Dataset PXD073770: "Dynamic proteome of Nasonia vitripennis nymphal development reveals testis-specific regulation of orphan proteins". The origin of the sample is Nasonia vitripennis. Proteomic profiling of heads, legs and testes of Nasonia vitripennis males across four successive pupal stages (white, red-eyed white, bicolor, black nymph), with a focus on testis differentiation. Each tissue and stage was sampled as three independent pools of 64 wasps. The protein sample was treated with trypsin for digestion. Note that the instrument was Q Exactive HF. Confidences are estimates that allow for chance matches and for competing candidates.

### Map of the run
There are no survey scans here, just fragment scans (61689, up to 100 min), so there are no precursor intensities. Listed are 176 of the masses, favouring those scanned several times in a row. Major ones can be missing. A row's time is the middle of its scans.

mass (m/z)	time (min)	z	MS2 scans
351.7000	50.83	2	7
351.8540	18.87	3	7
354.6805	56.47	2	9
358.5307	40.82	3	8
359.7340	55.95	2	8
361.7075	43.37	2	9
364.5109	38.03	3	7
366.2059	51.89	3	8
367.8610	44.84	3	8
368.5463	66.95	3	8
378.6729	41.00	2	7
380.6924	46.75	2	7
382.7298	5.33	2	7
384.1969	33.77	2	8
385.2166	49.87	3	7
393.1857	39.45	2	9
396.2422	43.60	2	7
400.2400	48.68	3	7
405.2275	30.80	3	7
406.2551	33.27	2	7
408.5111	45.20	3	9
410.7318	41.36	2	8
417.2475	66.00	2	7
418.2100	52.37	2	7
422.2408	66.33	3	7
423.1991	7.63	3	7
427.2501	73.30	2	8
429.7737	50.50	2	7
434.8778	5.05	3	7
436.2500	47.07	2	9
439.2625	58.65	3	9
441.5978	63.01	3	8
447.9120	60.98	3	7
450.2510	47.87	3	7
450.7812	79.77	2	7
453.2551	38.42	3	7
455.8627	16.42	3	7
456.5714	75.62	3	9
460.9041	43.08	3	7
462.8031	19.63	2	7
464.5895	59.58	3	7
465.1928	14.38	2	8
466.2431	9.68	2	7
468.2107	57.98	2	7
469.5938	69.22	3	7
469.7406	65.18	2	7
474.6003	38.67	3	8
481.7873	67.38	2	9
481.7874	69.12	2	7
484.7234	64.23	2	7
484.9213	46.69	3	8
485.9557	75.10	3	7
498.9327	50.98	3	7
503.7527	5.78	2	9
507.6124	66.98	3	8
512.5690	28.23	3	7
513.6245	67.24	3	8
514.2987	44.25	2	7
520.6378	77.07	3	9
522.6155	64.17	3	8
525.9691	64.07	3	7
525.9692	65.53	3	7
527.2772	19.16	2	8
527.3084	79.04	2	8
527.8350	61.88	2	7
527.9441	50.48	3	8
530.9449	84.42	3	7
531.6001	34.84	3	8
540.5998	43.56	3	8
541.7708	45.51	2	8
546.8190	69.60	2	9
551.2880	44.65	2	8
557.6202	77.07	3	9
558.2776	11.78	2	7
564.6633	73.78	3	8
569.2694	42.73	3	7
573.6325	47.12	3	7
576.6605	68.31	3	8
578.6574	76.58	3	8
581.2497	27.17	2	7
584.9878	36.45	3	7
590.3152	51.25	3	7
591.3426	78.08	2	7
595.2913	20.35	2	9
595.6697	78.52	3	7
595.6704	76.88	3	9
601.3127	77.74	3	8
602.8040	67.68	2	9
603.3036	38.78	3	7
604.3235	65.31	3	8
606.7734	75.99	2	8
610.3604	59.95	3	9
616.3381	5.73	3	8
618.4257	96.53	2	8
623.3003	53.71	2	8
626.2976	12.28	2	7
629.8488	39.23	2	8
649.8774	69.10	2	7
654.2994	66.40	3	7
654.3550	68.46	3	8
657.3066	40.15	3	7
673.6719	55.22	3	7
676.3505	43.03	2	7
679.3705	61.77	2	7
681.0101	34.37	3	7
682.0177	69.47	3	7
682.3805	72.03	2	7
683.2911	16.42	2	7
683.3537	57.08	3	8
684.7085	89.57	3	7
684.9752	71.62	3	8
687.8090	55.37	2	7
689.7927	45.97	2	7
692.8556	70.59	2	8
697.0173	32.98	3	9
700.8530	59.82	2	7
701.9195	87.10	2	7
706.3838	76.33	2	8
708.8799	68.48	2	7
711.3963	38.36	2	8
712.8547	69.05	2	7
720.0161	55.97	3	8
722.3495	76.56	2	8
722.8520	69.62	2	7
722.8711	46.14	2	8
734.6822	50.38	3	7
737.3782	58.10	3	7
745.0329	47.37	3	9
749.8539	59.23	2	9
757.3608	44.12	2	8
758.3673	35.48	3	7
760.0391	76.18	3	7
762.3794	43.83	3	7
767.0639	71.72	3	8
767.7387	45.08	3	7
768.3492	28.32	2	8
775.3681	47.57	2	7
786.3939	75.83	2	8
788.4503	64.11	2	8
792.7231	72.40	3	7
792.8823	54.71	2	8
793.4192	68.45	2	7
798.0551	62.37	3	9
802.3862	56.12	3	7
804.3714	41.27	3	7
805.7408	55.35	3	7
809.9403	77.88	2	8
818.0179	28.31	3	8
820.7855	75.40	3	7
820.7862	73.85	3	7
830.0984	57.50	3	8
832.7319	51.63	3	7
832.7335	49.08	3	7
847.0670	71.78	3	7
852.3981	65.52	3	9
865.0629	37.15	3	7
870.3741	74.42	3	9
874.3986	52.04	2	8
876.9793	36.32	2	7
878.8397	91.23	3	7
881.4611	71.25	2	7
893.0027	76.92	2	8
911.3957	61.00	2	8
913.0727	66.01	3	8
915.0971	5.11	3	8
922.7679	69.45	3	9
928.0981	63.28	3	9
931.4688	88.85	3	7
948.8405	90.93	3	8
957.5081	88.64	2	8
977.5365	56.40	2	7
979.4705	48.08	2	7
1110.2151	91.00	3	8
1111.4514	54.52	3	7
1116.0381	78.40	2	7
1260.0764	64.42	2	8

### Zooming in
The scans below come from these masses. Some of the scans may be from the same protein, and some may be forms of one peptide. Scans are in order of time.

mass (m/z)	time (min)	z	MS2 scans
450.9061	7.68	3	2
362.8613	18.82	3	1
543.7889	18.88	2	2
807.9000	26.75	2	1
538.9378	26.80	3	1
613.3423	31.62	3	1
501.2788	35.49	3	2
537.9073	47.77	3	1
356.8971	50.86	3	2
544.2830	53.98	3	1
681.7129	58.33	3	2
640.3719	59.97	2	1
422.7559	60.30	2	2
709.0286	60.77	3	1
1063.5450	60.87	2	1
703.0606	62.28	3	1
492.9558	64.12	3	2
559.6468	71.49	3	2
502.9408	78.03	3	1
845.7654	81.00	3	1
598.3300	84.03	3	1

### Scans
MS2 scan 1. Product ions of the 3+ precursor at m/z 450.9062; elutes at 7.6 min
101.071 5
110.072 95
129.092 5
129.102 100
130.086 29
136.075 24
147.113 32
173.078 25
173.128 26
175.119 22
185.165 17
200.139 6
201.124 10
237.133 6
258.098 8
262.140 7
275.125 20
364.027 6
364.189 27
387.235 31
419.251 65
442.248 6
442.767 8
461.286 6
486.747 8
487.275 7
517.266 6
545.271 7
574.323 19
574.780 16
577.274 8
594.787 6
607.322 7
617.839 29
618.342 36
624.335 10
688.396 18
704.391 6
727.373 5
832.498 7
Peaks accounted for: 101.071: immonium Q; 110.072: immonium H; 129.102: y1-H2O; 130.086: y1-NH3; 147.113: y1; 262.140: y2; 275.125: b2; 364.189: y6(2+); 486.747: b8-H2O(2+); 487.275: b4; 607.322: y10(2+); 624.335: b5; 727.373: y6
What it could be:
1) HHVLHHQTVDK (0.99)
Protein: 2-oxoglutarate dehydrogenase complex component E1 (A0A7M7QUE5)

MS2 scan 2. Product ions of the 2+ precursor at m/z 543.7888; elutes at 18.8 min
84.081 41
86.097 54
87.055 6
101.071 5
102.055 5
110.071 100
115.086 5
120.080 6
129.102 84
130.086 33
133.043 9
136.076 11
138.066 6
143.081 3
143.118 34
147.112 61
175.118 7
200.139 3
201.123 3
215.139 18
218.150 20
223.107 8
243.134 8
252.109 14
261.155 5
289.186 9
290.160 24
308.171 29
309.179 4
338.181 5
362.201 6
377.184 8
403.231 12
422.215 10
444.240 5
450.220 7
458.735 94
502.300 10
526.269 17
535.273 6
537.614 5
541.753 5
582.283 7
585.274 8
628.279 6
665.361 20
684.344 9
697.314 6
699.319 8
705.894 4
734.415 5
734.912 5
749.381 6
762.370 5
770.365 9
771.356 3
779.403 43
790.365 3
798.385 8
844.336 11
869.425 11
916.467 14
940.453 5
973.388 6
Peaks accounted for: 84.081: immonium K-NH3; 86.097: immonium L/I; 87.055: immonium N; 110.071: immonium H; 115.086: int(AA-CO); 129.102: y1-H2O; 130.086: y1-NH3; 136.076: immonium Y; 143.081: int(AA); 143.118: a2; 147.112: y1; 200.139: y2-H2O; 201.123: y2-NH3; 218.150: y2; 252.109: int(HN); 289.186: y3; 290.160: b3-H2O; 308.171: b3; 377.184: int(NYV); 403.231: y4; 422.215: b4; 450.220: y8-NH3(2+); 458.735: y8(2+); 502.300: y5; 535.273: parent-NH3(2+); 585.274: b5; 665.361: y6; 684.344: b6; 762.370: y7-NH3; 779.403: y7; 798.385: b7; 869.425: b8; 916.467: y8; 940.453: b9
What it could be:
1) GIHNYVNAAK (0.99)
Protein: Adenylate kinase (100123971, A0A7M7GCY1)

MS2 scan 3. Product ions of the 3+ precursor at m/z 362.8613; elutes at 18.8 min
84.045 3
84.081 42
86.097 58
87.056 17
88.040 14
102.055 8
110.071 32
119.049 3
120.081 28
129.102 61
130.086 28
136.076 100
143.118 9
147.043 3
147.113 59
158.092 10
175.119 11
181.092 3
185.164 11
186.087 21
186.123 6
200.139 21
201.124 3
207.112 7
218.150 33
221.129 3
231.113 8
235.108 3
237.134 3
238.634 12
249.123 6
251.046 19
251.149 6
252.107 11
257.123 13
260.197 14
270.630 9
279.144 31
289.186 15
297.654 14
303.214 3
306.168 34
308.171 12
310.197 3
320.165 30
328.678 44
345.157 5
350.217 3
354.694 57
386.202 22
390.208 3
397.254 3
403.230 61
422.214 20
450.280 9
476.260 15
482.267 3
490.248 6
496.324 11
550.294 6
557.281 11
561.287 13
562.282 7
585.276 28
The same neutral mass as scan 2, in a different charge state and at about the same time. The peaks in common include scan 2's b3, b4, b5, y1, y2, y3 and y4.
Peaks accounted for: 84.081: immonium K-NH3; 86.097: immonium L/I; 87.056: immonium N; 110.071: immonium H; 129.102: y1-H2O; 130.086: y1-NH3; 136.076: immonium Y; 143.118: a2; 147.113: y1; 158.092: int(NA-CO); 186.087: int(NA); 200.139: y2-H2O; 201.124: y2-NH3; 218.150: y2; 251.149: int(IH); 252.107: int(HN); 257.123: int(NAA); 289.186: y3; 308.171: b3; 386.202: y4-NH3; 390.208: y7(2+); 403.230: y4; 422.214: b4; 557.281: a5; 585.276: b5
What it could be:
1) GIHNYVNAAK (0.99)
Protein: Adenylate kinase (100123971, A0A7M7GCY1)

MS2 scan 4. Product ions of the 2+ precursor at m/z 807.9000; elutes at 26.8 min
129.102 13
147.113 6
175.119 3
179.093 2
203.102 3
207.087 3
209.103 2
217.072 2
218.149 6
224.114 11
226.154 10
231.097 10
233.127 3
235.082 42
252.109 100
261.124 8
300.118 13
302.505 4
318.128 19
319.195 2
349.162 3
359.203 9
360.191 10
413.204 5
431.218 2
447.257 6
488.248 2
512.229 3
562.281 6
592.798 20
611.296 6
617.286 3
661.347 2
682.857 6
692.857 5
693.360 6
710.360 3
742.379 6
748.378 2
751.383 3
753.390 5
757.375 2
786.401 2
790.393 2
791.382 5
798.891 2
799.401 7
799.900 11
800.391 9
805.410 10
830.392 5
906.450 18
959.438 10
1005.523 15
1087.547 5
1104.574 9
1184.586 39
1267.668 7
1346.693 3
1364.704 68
Peaks accounted for: 175.119: y1; 203.102: a2; 231.097: b2; 300.118: b3-H2O; 318.128: b3; 359.203: y3; 413.204: b4-H2O; 431.218: b4; 488.248: y4; 592.798: y10(2+); 617.286: y5; 692.857: y12(2+); 693.360: y12(2+) M+1; 748.378: y13-H2O(2+); 757.375: y13(2+); 798.891: parent-H2O(2+); 830.392: y7; 959.438: y8; 1087.547: y9; 1184.586: y10
What it could be:
1) TESLPKENVEEPSR (0.99)
Protein: Adenylate kinase (100123971, A0A7M7GCY1)
Further peaks fit a co-eluting peptide: NHPYVVTGSVDQTAK (2+, m/z 808.41): 147.113: y1; 218.149: y2; 252.109: b2; 319.195: y3; 349.162: b3; 447.257: y4; 562.281: y5; 611.296: b5; 661.347: y6; 710.360: b6; 906.450: y9; 1005.523: y10; 1364.704: y13

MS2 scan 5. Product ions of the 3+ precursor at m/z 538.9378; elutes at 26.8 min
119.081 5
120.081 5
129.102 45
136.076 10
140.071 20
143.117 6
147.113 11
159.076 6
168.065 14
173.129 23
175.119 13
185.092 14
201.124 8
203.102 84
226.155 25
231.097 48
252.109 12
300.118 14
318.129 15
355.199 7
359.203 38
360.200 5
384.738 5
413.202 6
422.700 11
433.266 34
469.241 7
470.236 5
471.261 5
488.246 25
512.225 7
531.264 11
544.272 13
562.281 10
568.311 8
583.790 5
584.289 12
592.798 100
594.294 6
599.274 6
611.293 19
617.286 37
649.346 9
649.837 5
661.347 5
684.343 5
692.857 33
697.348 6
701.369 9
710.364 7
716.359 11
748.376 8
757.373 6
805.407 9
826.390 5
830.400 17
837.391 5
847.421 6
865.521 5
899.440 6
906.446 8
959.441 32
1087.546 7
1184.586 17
The same neutral mass as scan 4, in a different charge state and at about the same time. The peaks in common include scan 4's y5, y7, y8, y9, y10, y10(2+), y12(2+) and y13(2+).
Peaks accounted for: 173.129: int(SL-CO); 175.119: y1; 185.092: int(PS); 201.124: int(SL); 203.102: a2; 226.155: int(PK); 231.097: b2; 300.118: b3-H2O; 318.129: b3; 355.199: int(PKE); 359.203: y3; 413.202: b4-H2O; 469.241: int(PKEN); 470.236: y4-H2O; 488.246: y4; 544.272: y9(2+); 568.311: int(PKENV); 583.790: y10-H2O(2+); 584.289: y10-NH3(2+); 592.798: y10(2+); 599.274: y5-H2O; 617.286: y5; 649.346: y11(2+); 684.343: y12-NH3(2+); 692.857: y12(2+); 697.348: int(PKENVE); 716.359: y6; 748.376: y13-H2O(2+); 757.373: y13(2+); 830.400: y7; 899.440: b8; 959.441: y8; 1087.546: y9; 1184.586: y10
What it could be:
1) TESLPKENVEEPSR (0.99)
Protein: Adenylate kinase (100123971, A0A7M7GCY1)
Further peaks fit a co-eluting peptide: NHPYVVTGSVDQTAK (3+, m/z 539.27): 147.113: y1; 252.109: b2; 512.225: b4; 562.281: y5; 611.293: b5; 661.347: y6; 710.364: b6; 805.407: y8; 906.446: y9

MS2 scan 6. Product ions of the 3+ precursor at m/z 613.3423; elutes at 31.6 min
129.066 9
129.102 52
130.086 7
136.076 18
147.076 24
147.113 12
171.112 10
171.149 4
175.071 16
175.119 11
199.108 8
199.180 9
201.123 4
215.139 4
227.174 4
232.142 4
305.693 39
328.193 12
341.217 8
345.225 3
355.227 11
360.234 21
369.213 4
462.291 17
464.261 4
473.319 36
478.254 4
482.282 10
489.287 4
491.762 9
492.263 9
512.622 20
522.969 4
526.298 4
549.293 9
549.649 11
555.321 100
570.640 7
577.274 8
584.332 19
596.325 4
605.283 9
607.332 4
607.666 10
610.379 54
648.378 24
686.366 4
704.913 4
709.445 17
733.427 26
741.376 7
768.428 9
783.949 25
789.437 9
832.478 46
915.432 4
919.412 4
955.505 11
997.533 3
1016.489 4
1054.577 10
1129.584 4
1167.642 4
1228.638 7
Peaks accounted for: 129.102: y1-H2O; 130.086: y1-NH3; 147.076: a2; 147.113: y1; 171.112: int(GI); 175.071: b2; 199.108: int(PT); 215.139: int(TL); 305.693: y5(2+); 355.227: y6(2+); 360.234: y3; 369.213: int(PTGI); 462.291: y8(2+); 473.319: y4; 522.969: y14(3+); 555.321: y15(3+); 584.332: y10(2+); 607.332: parent-H2O(3+); 607.666: parent-NH3(3+); 610.379: y5; 648.378: y11(2+); 704.913: y12(2+); 709.445: y6; 733.427: y13(2+); 783.949: y14(2+); 832.478: y15(2+); 915.432: b9; 1016.489: b10; 1129.584: b11; 1167.642: y10; 1228.638: b12
What it could be:
1) SSPTGIKEDTLVHIGRK (0.99)
Protein: 2-oxoglutarate dehydrogenase complex component E1 (A0A7M7QUE5)

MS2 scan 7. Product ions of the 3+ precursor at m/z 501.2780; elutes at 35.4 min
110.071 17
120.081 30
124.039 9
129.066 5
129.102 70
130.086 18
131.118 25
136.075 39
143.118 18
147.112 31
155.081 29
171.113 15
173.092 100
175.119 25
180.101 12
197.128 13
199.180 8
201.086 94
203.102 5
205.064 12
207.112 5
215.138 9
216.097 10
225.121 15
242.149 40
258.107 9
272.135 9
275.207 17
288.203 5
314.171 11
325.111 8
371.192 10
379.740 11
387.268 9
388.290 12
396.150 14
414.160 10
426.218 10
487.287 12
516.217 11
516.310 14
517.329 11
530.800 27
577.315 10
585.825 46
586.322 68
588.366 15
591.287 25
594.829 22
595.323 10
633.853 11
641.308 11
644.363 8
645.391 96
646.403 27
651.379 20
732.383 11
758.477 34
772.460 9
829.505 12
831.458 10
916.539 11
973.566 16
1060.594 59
Peaks accounted for: 129.066: int(GA); 129.102: y1-H2O; 130.086: y1-NH3; 143.118: int(LG-CO); 147.112: y1; 171.113: int(LG); 173.092: a2; 201.086: b2; 216.097: int(QS); 242.149: int(IQ); 258.107: int(GAE); 275.207: y2; 314.171: b3; 371.192: int(EIQ); 379.740: y7(2+); 388.290: y3; 487.287: y10(2+); 517.329: y4; 530.800: y11(2+); 585.825: y12-H2O(2+); 586.322: y12-NH3(2+); 588.366: y5; 594.829: y12(2+); 645.391: y6; 651.379: y13(2+); 758.477: y7; 829.505: y8; 916.539: y9; 973.566: y10; 1060.594: y11
What it could be:
1) AEIQSGSALGAELKK (0.99)
Protein: Adenylate kinase (100123971, A0A7M7GCY1)

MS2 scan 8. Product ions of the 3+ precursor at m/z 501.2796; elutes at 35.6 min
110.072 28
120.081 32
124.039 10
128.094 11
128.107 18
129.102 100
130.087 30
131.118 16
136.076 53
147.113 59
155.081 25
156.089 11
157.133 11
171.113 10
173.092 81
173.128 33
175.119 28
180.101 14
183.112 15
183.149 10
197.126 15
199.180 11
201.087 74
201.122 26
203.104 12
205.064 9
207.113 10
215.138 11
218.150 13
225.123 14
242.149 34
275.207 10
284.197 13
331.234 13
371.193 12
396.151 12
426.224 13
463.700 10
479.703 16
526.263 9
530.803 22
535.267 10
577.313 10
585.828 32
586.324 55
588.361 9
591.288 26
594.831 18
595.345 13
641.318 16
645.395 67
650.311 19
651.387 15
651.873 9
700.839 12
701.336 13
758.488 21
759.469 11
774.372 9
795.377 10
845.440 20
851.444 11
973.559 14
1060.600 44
The same precursor as scan 7 and at about the same time. Shared peaks include scan 7's y5, y6, y7, y10, y11, y11(2+), y12(2+) and y13(2+).
Peaks accounted for: 129.102: y1-H2O; 130.087: y1-NH3; 147.113: y1; 173.092: a2; 201.087: b2; 242.149: int(ALG); 275.207: y2; 371.193: int(EIQ); 530.803: y11(2+); 585.828: y12-H2O(2+); 586.324: y12-NH3(2+); 588.361: y5; 594.831: y12(2+); 645.395: y6; 651.387: y13(2+); 758.488: y7; 973.559: y10; 1060.600: y11
What it could be:
1) AEIQSGSALGAELKK (0.99)
Protein: Adenylate kinase (100123971, A0A7M7GCY1)

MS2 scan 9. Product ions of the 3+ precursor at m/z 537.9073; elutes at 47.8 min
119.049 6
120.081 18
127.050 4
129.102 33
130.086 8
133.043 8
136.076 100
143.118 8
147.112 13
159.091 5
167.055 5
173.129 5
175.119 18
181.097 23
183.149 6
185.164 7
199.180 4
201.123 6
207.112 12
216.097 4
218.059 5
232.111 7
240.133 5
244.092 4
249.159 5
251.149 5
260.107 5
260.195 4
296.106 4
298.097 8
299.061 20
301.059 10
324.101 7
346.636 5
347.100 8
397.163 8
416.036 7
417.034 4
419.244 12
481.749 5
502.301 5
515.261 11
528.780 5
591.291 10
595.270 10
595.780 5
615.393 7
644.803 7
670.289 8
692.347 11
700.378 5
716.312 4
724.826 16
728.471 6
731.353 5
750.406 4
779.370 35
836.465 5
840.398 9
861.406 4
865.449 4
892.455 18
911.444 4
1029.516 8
Peaks accounted for: 133.043: immonium C(cam); 136.076: immonium Y; 173.129: int(LS-CO); 175.119: y1; 201.123: int(LS); 232.111: int(C[Carbamidomethyl]V-CO); 251.149: int(HL); 260.107: int(C[Carbamidomethyl]V); 296.106: a2; 298.097: int(C[Carbamidomethyl]H); 324.101: b2; 397.163: int(VC[Carbamidomethyl]H); 419.244: y3; 515.261: y9(2+); 591.291: y5; 644.803: y11(2+); 716.312: y12-NH3(2+); 724.826: y12(2+); 779.370: y7; 892.455: y8; 1029.516: y9
What it could be:
1) YC[Carbamidomethyl]VC[Carbamidomethyl]HLSTGDMLR (0.99)
Protein: Adenylate kinase (100123971, A0A7M7GCY1)

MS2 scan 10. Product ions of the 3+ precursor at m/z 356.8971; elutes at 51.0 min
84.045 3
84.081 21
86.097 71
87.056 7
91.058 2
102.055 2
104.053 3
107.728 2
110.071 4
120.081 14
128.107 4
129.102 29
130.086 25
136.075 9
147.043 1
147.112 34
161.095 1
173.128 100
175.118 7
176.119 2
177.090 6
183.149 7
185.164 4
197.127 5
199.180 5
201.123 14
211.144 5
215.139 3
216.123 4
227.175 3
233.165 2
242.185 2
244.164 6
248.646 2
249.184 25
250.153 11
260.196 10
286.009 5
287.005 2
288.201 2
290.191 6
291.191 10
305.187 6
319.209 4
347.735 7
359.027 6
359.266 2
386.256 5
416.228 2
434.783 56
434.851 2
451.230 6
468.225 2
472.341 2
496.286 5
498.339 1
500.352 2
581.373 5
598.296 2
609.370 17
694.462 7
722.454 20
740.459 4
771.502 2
Peaks accounted for: 84.045: immonium E-H2O; 84.081: immonium K-NH3; 86.097: immonium L/I; 102.055: immonium E; 129.102: y1-H2O; 130.086: y1-NH3; 147.112: y1; 173.128: a2; 183.149: int(LP-CO); 199.180: int(IL-CO); 201.123: b2; 211.144: int(LP); 227.175: int(IL); 242.185: y2-H2O; 260.196: y2; 290.191: y7(3+); 386.256: y6(2+); 434.783: y7(2+); 496.286: int(PLRE); 609.370: int(PLREI); 722.454: int(PLREIL); 771.502: y6
What it could be:
1) SLPLREILK (0.99)
Protein: 2-oxoglutarate dehydrogenase complex component E1 (A0A7M7QUE5)

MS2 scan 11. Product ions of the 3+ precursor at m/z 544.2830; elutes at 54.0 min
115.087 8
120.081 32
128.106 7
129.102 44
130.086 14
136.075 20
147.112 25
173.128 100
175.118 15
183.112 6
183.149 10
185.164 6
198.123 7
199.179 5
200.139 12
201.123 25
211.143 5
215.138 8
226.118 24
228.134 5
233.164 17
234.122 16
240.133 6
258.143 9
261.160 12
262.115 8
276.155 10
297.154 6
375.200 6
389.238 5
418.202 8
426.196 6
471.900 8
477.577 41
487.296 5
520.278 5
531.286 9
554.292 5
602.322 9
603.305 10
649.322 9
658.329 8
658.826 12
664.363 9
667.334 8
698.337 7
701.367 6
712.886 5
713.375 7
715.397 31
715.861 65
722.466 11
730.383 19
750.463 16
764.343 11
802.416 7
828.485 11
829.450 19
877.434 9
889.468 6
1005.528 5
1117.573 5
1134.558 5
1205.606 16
Peaks accounted for: 129.102: y1-H2O; 130.086: y1-NH3; 147.112: y1; 173.128: a2; 183.112: b2-H2O; 198.123: int(PQ-CO); 201.123: b2; 226.118: int(PQ); 258.143: y2-H2O; 276.155: y2; 297.154: int(PQA); 389.238: y3; 426.196: int(PQAE); 477.577: y12(3+); 520.278: y4; 554.292: int(PQAEK); 603.305: y10(2+); 649.322: y5; 658.329: y11-H2O(2+); 658.826: y11-NH3(2+); 667.334: y11(2+); 715.861: y12(2+); 764.343: y6; 877.434: y7; 1005.528: y8; 1134.558: y9; 1205.606: y10
What it could be:
1) TVPQAEKLDEMLEK (0.99)
Protein: Adenylate kinase (100123971, A0A7M7GCY1)

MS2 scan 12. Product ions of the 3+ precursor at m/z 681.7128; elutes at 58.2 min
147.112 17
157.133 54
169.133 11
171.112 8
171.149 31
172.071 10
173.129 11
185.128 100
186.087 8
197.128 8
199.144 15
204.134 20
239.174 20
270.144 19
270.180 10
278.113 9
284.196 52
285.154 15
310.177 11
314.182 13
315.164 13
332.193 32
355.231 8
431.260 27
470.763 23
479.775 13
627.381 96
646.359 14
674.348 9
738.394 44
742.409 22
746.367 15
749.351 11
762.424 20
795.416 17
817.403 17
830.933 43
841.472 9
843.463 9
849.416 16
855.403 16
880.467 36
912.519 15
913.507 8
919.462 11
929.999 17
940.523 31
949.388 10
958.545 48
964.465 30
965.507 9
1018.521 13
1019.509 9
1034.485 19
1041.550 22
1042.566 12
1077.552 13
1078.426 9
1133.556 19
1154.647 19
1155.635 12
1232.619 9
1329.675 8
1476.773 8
Peaks accounted for: 147.112: y1; 157.133: a2; 169.133: int(PV-CO); 171.112: int(AV); 171.149: int(VV-CO); 185.128: b2; 186.087: int(AN); 197.128: int(PV); 199.144: int(VV); 204.134: y2; 270.180: int(AVV); 284.196: b3; 285.154: int(VAN); 314.182: y3-H2O; 315.164: y3-NH3; 332.193: y3; 431.260: y4; 627.381: y6; 646.359: y12(2+); 738.394: y14(2+); 742.409: y7; 795.416: y15(2+); 830.933: y16(2+); 841.472: y8; 880.467: y17(2+); 912.519: y9; 929.999: y18(2+); 1041.550: y10; 1154.647: y11
What it could be:
1) LAVVANPSHLEAVDPVVQGK (0.99)
Protein: 2-oxoglutarate dehydrogenase complex component E1 (A0A7M7QUE5)

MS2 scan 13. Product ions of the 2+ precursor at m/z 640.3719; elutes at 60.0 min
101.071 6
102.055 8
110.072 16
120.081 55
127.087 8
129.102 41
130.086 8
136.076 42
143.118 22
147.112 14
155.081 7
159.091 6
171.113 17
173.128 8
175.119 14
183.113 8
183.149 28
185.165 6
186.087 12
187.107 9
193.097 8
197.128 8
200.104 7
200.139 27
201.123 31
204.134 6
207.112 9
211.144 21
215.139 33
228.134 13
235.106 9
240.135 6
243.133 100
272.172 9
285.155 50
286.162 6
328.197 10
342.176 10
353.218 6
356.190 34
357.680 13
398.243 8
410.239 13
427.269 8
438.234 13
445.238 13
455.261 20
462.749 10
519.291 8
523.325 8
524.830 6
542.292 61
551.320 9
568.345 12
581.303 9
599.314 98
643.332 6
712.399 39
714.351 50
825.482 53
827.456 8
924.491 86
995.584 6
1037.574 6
Peaks accounted for: 129.102: y1-H2O; 130.086: y1-NH3; 143.118: a2; 147.112: y1; 171.113: b2; 187.107: y2-NH3; 204.134: y2; 285.155: b3; 328.197: a4; 356.190: b4; 438.234: b5-NH3; 445.238: y5; 455.261: b5; 542.292: y6; 551.320: b6-NH3; 568.345: b6; 581.303: y7-H2O; 599.314: y7; 712.399: y8; 825.482: y9; 995.584: y11
What it could be:
1) GINAVLLGPPGSGK (0.99)
Protein: Adenylate kinase (100123971, A0A7M7GCY1)

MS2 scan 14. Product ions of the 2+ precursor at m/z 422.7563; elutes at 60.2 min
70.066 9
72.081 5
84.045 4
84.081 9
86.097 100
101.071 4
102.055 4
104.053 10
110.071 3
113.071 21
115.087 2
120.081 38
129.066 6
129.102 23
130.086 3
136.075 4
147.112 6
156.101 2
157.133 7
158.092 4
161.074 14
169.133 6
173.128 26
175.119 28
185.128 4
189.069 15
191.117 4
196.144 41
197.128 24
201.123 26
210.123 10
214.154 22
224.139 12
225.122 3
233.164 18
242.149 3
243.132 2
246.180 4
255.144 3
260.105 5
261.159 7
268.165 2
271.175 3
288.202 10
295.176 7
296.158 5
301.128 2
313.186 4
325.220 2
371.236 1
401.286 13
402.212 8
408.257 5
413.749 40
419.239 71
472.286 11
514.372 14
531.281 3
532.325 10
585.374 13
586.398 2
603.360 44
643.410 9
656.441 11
Peaks accounted for: 70.066: immonium P; 84.045: immonium Q-NH3; 86.097: immonium L/I; 101.071: a1; 120.081: immonium F; 157.133: int(IA-CO); 158.092: y1-NH3; 175.119: y1; 185.128: int(IA); 214.154: a2; 224.139: b2-H2O; 225.122: b2-NH3; 242.149: b2; 295.176: b3-H2O; 296.158: b3-NH3; 313.186: b3; 402.212: y3-NH3; 408.257: b4-H2O; 413.749: parent-H2O(2+); 419.239: y3; 532.325: y4; 603.360: y5
What it could be:
1) QIALPFR (0.95)
Protein: 2-oxoglutarate dehydrogenase complex component E1 (A0A7M7QUE5)
Further peaks fit a co-eluting peptide: GMAAILLR (2+, m/z 422.76): 189.069: b2; 260.105: b3; 288.202: y2; 401.286: y3; 514.372: y4; 656.441: y6

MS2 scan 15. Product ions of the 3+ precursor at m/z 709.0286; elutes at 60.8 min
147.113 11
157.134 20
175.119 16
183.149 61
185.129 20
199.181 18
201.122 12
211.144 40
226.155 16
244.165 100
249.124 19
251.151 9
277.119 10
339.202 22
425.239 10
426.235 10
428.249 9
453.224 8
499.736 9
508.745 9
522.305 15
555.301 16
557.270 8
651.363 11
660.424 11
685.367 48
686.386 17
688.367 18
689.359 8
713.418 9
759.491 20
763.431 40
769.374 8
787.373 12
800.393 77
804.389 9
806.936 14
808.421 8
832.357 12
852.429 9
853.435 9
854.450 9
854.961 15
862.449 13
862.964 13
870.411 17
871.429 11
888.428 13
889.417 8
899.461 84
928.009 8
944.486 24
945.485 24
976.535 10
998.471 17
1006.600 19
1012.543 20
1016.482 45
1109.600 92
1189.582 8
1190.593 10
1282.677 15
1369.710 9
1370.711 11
Peaks accounted for: 157.134: a2; 175.119: y1; 183.149: int(PL-CO); 185.129: b2; 211.144: int(PL); 244.165: a3; 339.202: int(QPL); 425.239: int(PLVD); 499.736: b9-H2O(2+); 508.745: b9(2+); 522.305: y4; 555.301: y9(2+); 557.270: b10(2+); 685.367: y5; 787.373: b7; 800.393: y6; 870.411: b8-H2O; 888.428: b8; 899.461: y7; 998.471: b9-H2O; 1012.543: y8; 1016.482: b9; 1109.600: y9
What it could be:
1) LASYHSQTQPLVDYYALR (0.99)
Protein: Adenylate kinase (100123971, A0A7M7GCY1)

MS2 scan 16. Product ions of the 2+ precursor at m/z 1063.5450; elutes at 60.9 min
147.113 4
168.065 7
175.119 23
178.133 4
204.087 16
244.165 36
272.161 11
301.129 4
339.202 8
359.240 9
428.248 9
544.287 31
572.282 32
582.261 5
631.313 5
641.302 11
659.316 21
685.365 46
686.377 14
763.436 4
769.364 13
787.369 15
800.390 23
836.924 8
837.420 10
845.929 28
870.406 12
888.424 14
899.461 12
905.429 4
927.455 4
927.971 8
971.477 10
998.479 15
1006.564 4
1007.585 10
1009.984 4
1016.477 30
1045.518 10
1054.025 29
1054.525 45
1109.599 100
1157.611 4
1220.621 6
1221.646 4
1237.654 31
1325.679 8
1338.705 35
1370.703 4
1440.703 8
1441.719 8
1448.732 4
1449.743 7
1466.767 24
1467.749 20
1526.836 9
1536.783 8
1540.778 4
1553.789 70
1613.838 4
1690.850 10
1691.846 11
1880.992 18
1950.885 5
Peaks accounted for: 175.119: y1; 244.165: a3; 272.161: b3; 301.129: int(YH); 339.202: int(QPL); 359.240: y3; 544.287: a5; 572.282: b5; 641.302: b6-H2O; 659.316: b6; 685.365: y5; 769.364: b7-H2O; 787.369: b7; 800.390: y6; 836.924: y14-H2O(2+); 837.420: y14-NH3(2+); 845.929: y14(2+); 870.406: b8-H2O; 888.424: b8; 899.461: y7; 927.455: y15(2+); 998.479: b9-H2O; 1016.477: b9; 1054.025: parent-H2O(2+); 1054.525: parent-NH3(2+); 1109.599: y9; 1220.621: y10-NH3; 1237.654: y10; 1325.679: b12; 1338.705: y11; 1440.703: b13; 1448.732: y12-H2O; 1449.743: y12-NH3; 1466.767: y12; 1536.783: y13-NH3; 1553.789: y13; 1690.850: y14; 1691.846: y14 M+1
What it could be:
1) LASYHSQTQPLVDYYALR via the M+1 peak (0.99)
Protein: Adenylate kinase (100123971, A0A7M7GCY1)

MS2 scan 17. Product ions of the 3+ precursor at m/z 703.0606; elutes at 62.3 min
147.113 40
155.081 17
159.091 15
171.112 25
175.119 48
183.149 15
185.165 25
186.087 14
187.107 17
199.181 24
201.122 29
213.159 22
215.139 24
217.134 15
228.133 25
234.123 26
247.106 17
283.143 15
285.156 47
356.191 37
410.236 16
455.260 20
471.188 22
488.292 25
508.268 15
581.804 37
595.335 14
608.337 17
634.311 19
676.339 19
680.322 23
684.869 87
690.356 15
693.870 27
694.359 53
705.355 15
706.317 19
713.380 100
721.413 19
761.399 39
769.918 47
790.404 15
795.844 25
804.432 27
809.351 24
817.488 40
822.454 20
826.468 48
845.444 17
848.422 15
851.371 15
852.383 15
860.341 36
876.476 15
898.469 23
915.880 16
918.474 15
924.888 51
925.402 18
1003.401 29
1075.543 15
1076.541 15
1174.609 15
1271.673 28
Peaks accounted for: 147.113: y1; 171.112: b2; 285.156: b3; 356.191: b4; 455.260: b5; 488.292: y4; 684.869: y14(2+); 713.380: y15(2+); 721.413: b8-NH3; 761.399: y16-NH3(2+); 769.918: y16(2+); 817.488: b9-H2O; 826.468: y17(2+); 845.444: y8; 1174.609: y12; 1271.673: y13
What it could be:
1) GINAVLLGPPGSGKGTQAPMLK via the M+1 peak (0.99)
Protein: Adenylate kinase (100123971, A0A7M7GCY1)

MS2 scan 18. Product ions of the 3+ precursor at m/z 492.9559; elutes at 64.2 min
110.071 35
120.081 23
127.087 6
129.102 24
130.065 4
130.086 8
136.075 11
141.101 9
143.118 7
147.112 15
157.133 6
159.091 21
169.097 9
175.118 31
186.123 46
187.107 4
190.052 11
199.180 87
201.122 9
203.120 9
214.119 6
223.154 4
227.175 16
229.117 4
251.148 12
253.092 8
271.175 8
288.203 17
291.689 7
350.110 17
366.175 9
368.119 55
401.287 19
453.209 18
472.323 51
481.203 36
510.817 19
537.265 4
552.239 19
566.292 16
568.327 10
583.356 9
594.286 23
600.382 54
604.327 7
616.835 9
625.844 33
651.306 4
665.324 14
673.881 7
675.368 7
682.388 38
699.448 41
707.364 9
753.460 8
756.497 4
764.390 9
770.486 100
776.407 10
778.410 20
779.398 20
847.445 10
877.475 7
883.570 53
Peaks accounted for: 110.071: immonium H; 175.118: y1; 199.180: a2; 201.122: int(ID-CO); 223.154: int(HL-CO); 227.175: b2; 229.117: int(ID); 251.148: int(HL); 253.092: int(DH); 271.175: y2-NH3; 288.203: y2; 366.175: int(DHL); 368.119: int(DDH); 401.287: y3; 472.323: y4; 481.203: int(IDDH); 510.817: y9(2+); 566.292: a5; 568.327: y10(2+); 583.356: y5-NH3; 594.286: b5; 600.382: y5; 616.835: y11-H2O(2+); 625.844: y11(2+); 682.388: y12(2+); 699.448: y6; 707.364: b6; 753.460: y7-NH3; 770.486: y7; 778.410: b7; 877.475: b8; 883.570: y8
What it could be:
1) IIDDHLAVQAIIR (0.99)
Protein: 2-oxoglutarate dehydrogenase complex component E1 (A0A7M7QUE5)
Further peaks fit a co-eluting peptide: NVLDWATAVDKDK (3+, m/z 492.26): 147.112: y1; 214.119: b2; 604.327: y5; 675.368: y6; 776.407: y7; 847.445: y8

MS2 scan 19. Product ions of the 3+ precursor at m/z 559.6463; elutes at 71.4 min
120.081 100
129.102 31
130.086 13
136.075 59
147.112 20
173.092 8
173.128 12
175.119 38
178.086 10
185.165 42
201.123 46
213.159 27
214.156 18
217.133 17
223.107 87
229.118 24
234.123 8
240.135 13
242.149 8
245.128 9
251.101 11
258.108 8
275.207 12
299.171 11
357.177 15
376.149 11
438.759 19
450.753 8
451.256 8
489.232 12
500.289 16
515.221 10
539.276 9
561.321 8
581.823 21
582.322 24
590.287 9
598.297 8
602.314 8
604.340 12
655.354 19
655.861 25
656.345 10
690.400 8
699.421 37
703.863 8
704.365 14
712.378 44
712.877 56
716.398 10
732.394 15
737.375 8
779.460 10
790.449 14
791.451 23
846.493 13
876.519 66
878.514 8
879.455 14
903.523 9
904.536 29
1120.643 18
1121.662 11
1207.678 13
Peaks accounted for: 120.081: immonium F; 129.102: y1-H2O; 130.086: y1-NH3; 136.075: immonium Y; 147.112: y1; 201.123: a2; 229.118: b2; 275.207: y2; 357.177: b3; 376.149: int(PYD); 438.759: y7(2+); 489.232: int(PYDL); 539.276: b5-H2O; 602.314: int(PYDLI); 604.340: y10(2+); 716.398: y12-NH3(2+); 779.460: y6; 876.519: y7; 1120.643: y9; 1207.678: y10
What it could be:
1) VEQISPFPYDLIKK (0.99)
Protein: 2-oxoglutarate dehydrogenase complex component E1 (A0A7M7QUE5)

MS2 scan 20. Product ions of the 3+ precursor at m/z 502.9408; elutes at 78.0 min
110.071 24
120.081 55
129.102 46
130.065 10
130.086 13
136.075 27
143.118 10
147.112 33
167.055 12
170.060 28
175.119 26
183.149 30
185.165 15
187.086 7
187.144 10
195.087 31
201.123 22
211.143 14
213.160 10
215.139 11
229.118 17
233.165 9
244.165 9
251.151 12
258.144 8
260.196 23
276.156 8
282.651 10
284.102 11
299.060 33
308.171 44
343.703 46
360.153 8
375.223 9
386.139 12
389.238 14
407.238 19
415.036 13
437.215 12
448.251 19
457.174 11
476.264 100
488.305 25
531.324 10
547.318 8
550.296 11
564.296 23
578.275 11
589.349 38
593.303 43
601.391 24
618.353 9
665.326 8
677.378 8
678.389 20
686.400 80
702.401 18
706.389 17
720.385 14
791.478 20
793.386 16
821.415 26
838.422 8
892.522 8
Peaks accounted for: 110.071: immonium H; 175.119: y1; 195.087: b2; 308.171: b3; 343.703: y6(2+); 407.238: b4; 476.264: y4; 589.349: y5; 593.303: b6; 678.389: a7; 686.400: y6; 706.389: b7; 821.415: b8
What it could be:
1) GHLVADLDPLGIMR (0.99)
Protein: 2-oxoglutarate dehydrogenase complex component E1 (A0A7M7QUE5)
Further peaks fit a co-eluting peptide: LHDALDQLLVLEK (3+, m/z 502.95): 147.112: y1; 251.151: b2; 276.156: y2; 389.238: y3; 437.215: b4; 488.305: y4; 550.296: b5; 601.391: y5; 665.326: b6; 793.386: b7

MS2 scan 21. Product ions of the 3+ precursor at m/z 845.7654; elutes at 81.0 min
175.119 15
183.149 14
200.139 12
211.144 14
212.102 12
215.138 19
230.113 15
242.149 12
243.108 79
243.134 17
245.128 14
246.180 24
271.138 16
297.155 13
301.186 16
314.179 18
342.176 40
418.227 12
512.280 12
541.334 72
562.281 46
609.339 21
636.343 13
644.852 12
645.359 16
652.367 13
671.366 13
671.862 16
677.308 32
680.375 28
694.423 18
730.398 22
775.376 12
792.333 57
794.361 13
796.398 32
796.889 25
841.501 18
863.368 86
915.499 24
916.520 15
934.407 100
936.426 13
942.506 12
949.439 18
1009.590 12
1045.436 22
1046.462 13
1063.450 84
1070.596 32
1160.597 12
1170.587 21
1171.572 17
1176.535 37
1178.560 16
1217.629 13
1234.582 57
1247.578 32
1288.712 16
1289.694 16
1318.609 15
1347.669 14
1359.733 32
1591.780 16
Peaks accounted for: 183.149: int(PL-CO); 211.144: int(PL); 212.102: int(TQ-H2O); 215.138: int(LE-CO); 230.113: int(TQ); 242.149: int(QI); 243.108: int(NQ); 243.134: int(LE); 246.180: y2; 418.227: y4; 562.281: y6; 609.339: b10(2+); 636.343: b11-NH3(2+); 644.852: b11(2+); 645.359: b11(2+) M+1; 671.366: b12-H2O(2+); 671.862: b12-NH3(2+); 677.308: y7; 680.375: b12(2+); 694.423: b6; 792.333: y8; 863.368: y9; 934.407: y10; 1045.436: y11-H2O; 1063.450: y11; 1070.596: b9; 1176.535: y12; 1247.578: y13; 1288.712: b11; 1318.609: y14; 1359.733: b12
What it could be:
1) KPLNQIFTQFAALEAADDGSGDVK (0.99)
Protein: 2-oxoglutarate dehydrogenase complex component E1 (A0A7M7QUE5)

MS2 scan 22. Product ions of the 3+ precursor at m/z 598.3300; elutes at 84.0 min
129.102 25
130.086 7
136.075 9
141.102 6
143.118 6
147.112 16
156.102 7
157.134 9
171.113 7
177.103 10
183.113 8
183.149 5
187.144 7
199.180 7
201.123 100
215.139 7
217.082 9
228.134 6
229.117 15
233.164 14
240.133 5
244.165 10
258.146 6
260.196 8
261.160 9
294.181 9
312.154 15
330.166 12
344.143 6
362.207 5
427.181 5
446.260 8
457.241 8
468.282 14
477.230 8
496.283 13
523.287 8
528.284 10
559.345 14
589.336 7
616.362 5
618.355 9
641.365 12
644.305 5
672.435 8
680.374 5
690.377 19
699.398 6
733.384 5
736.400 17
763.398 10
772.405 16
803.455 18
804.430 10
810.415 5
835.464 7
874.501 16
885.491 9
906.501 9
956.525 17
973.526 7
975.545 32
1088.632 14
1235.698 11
Peaks accounted for: 129.102: y1-H2O; 130.086: y1-NH3; 147.112: y1; 201.123: a2; 229.117: b2; 312.154: int(IDT-H2O); 330.166: int(IDT); 344.143: b3; 362.207: int(TIF); 427.181: b4-H2O; 589.336: y5; 618.355: y11(2+); 690.377: y6; 803.455: y7; 874.501: y8; 975.545: y9; 1088.632: y10; 1235.698: y11
What it could be:
1) DIDTIFLTAITADQKK (0.99)
Protein: Adenylate kinase (100123971, A0A7M7GCY1)
Further peaks fit a co-eluting peptide: QMAEIAVNAVM[Oxidation]AVADLK (3+, m/z 597.31): 260.196: y2; 446.260: y4; 616.362: y6; 644.305: b6; 763.398: y7

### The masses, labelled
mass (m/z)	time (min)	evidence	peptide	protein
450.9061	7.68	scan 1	HHVLHHQTVDK	2-oxoglutarate dehydrogenase complex component E1 (A0A7M7QUE5)
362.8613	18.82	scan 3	GIHNYVNAAK	Adenylate kinase (A0A7M7GCY1)
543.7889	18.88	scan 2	GIHNYVNAAK	Adenylate kinase (A0A7M7GCY1)
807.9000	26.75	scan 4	TESLPKENVEEPSR	Adenylate kinase (A0A7M7GCY1)
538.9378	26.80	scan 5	TESLPKENVEEPSR	Adenylate kinase (A0A7M7GCY1)
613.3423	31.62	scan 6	SSPTGIKEDTLVHIGRK	2-oxoglutarate dehydrogenase complex component E1 (A0A7M7QUE5)
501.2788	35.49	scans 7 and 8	AEIQSGSALGAELKK	Adenylate kinase (A0A7M7GCY1)
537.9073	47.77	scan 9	YC[Carbamidomethyl]VC[Carbamidomethyl]HLSTGDMLR	Adenylate kinase (A0A7M7GCY1)
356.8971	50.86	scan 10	SLPLREILK	2-oxoglutarate dehydrogenase complex component E1 (A0A7M7QUE5)
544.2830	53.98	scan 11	TVPQAEKLDEMLEK	Adenylate kinase (A0A7M7GCY1)
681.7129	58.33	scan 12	LAVVANPSHLEAVDPVVQGK	2-oxoglutarate dehydrogenase complex component E1 (A0A7M7QUE5)
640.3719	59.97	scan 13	GINAVLLGPPGSGK	Adenylate kinase (A0A7M7GCY1)
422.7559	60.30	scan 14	QIALPFR	2-oxoglutarate dehydrogenase complex component E1 (A0A7M7QUE5)
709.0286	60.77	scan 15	LASYHSQTQPLVDYYALR	Adenylate kinase (A0A7M7GCY1)
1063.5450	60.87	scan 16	LASYHSQTQPLVDYYALR via the M+1 peak	Adenylate kinase (A0A7M7GCY1)
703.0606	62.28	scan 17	GINAVLLGPPGSGKGTQAPMLK via the M+1 peak	Adenylate kinase (A0A7M7GCY1)
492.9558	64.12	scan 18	IIDDHLAVQAIIR	2-oxoglutarate dehydrogenase complex component E1 (A0A7M7QUE5)
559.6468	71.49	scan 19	VEQISPFPYDLIKK	2-oxoglutarate dehydrogenase complex component E1 (A0A7M7QUE5)
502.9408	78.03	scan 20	GHLVADLDPLGIMR	2-oxoglutarate dehydrogenase complex component E1 (A0A7M7QUE5)
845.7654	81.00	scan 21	KPLNQIFTQFAALEAADDGSGDVK	2-oxoglutarate dehydrogenase complex component E1 (A0A7M7QUE5)
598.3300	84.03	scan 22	DIDTIFLTAITADQKK	Adenylate kinase (A0A7M7GCY1)

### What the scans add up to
- Scans 1, 6, 10, 12, 14, 18, 19, 20 and 21: 9 peptides of 2-oxoglutarate dehydrogenase complex component E1 (A0A7M7QUE5). These scans cover residues 136-148, 154-167, 214-222, 338-361, 381-400, 614-630, 699-709, 856-862 and 941-954 of its 1027 residues.
- Scans 2, 3, 4, 5, 7, 8, 9, 11, 13, 15, 16, 17 and 22: 9 peptides of Adenylate kinase (100123971, A0A7M7GCY1). These scans cover residues 5-40, 43-70, 108-121, 191-218 and 226-241 of its 249 residues.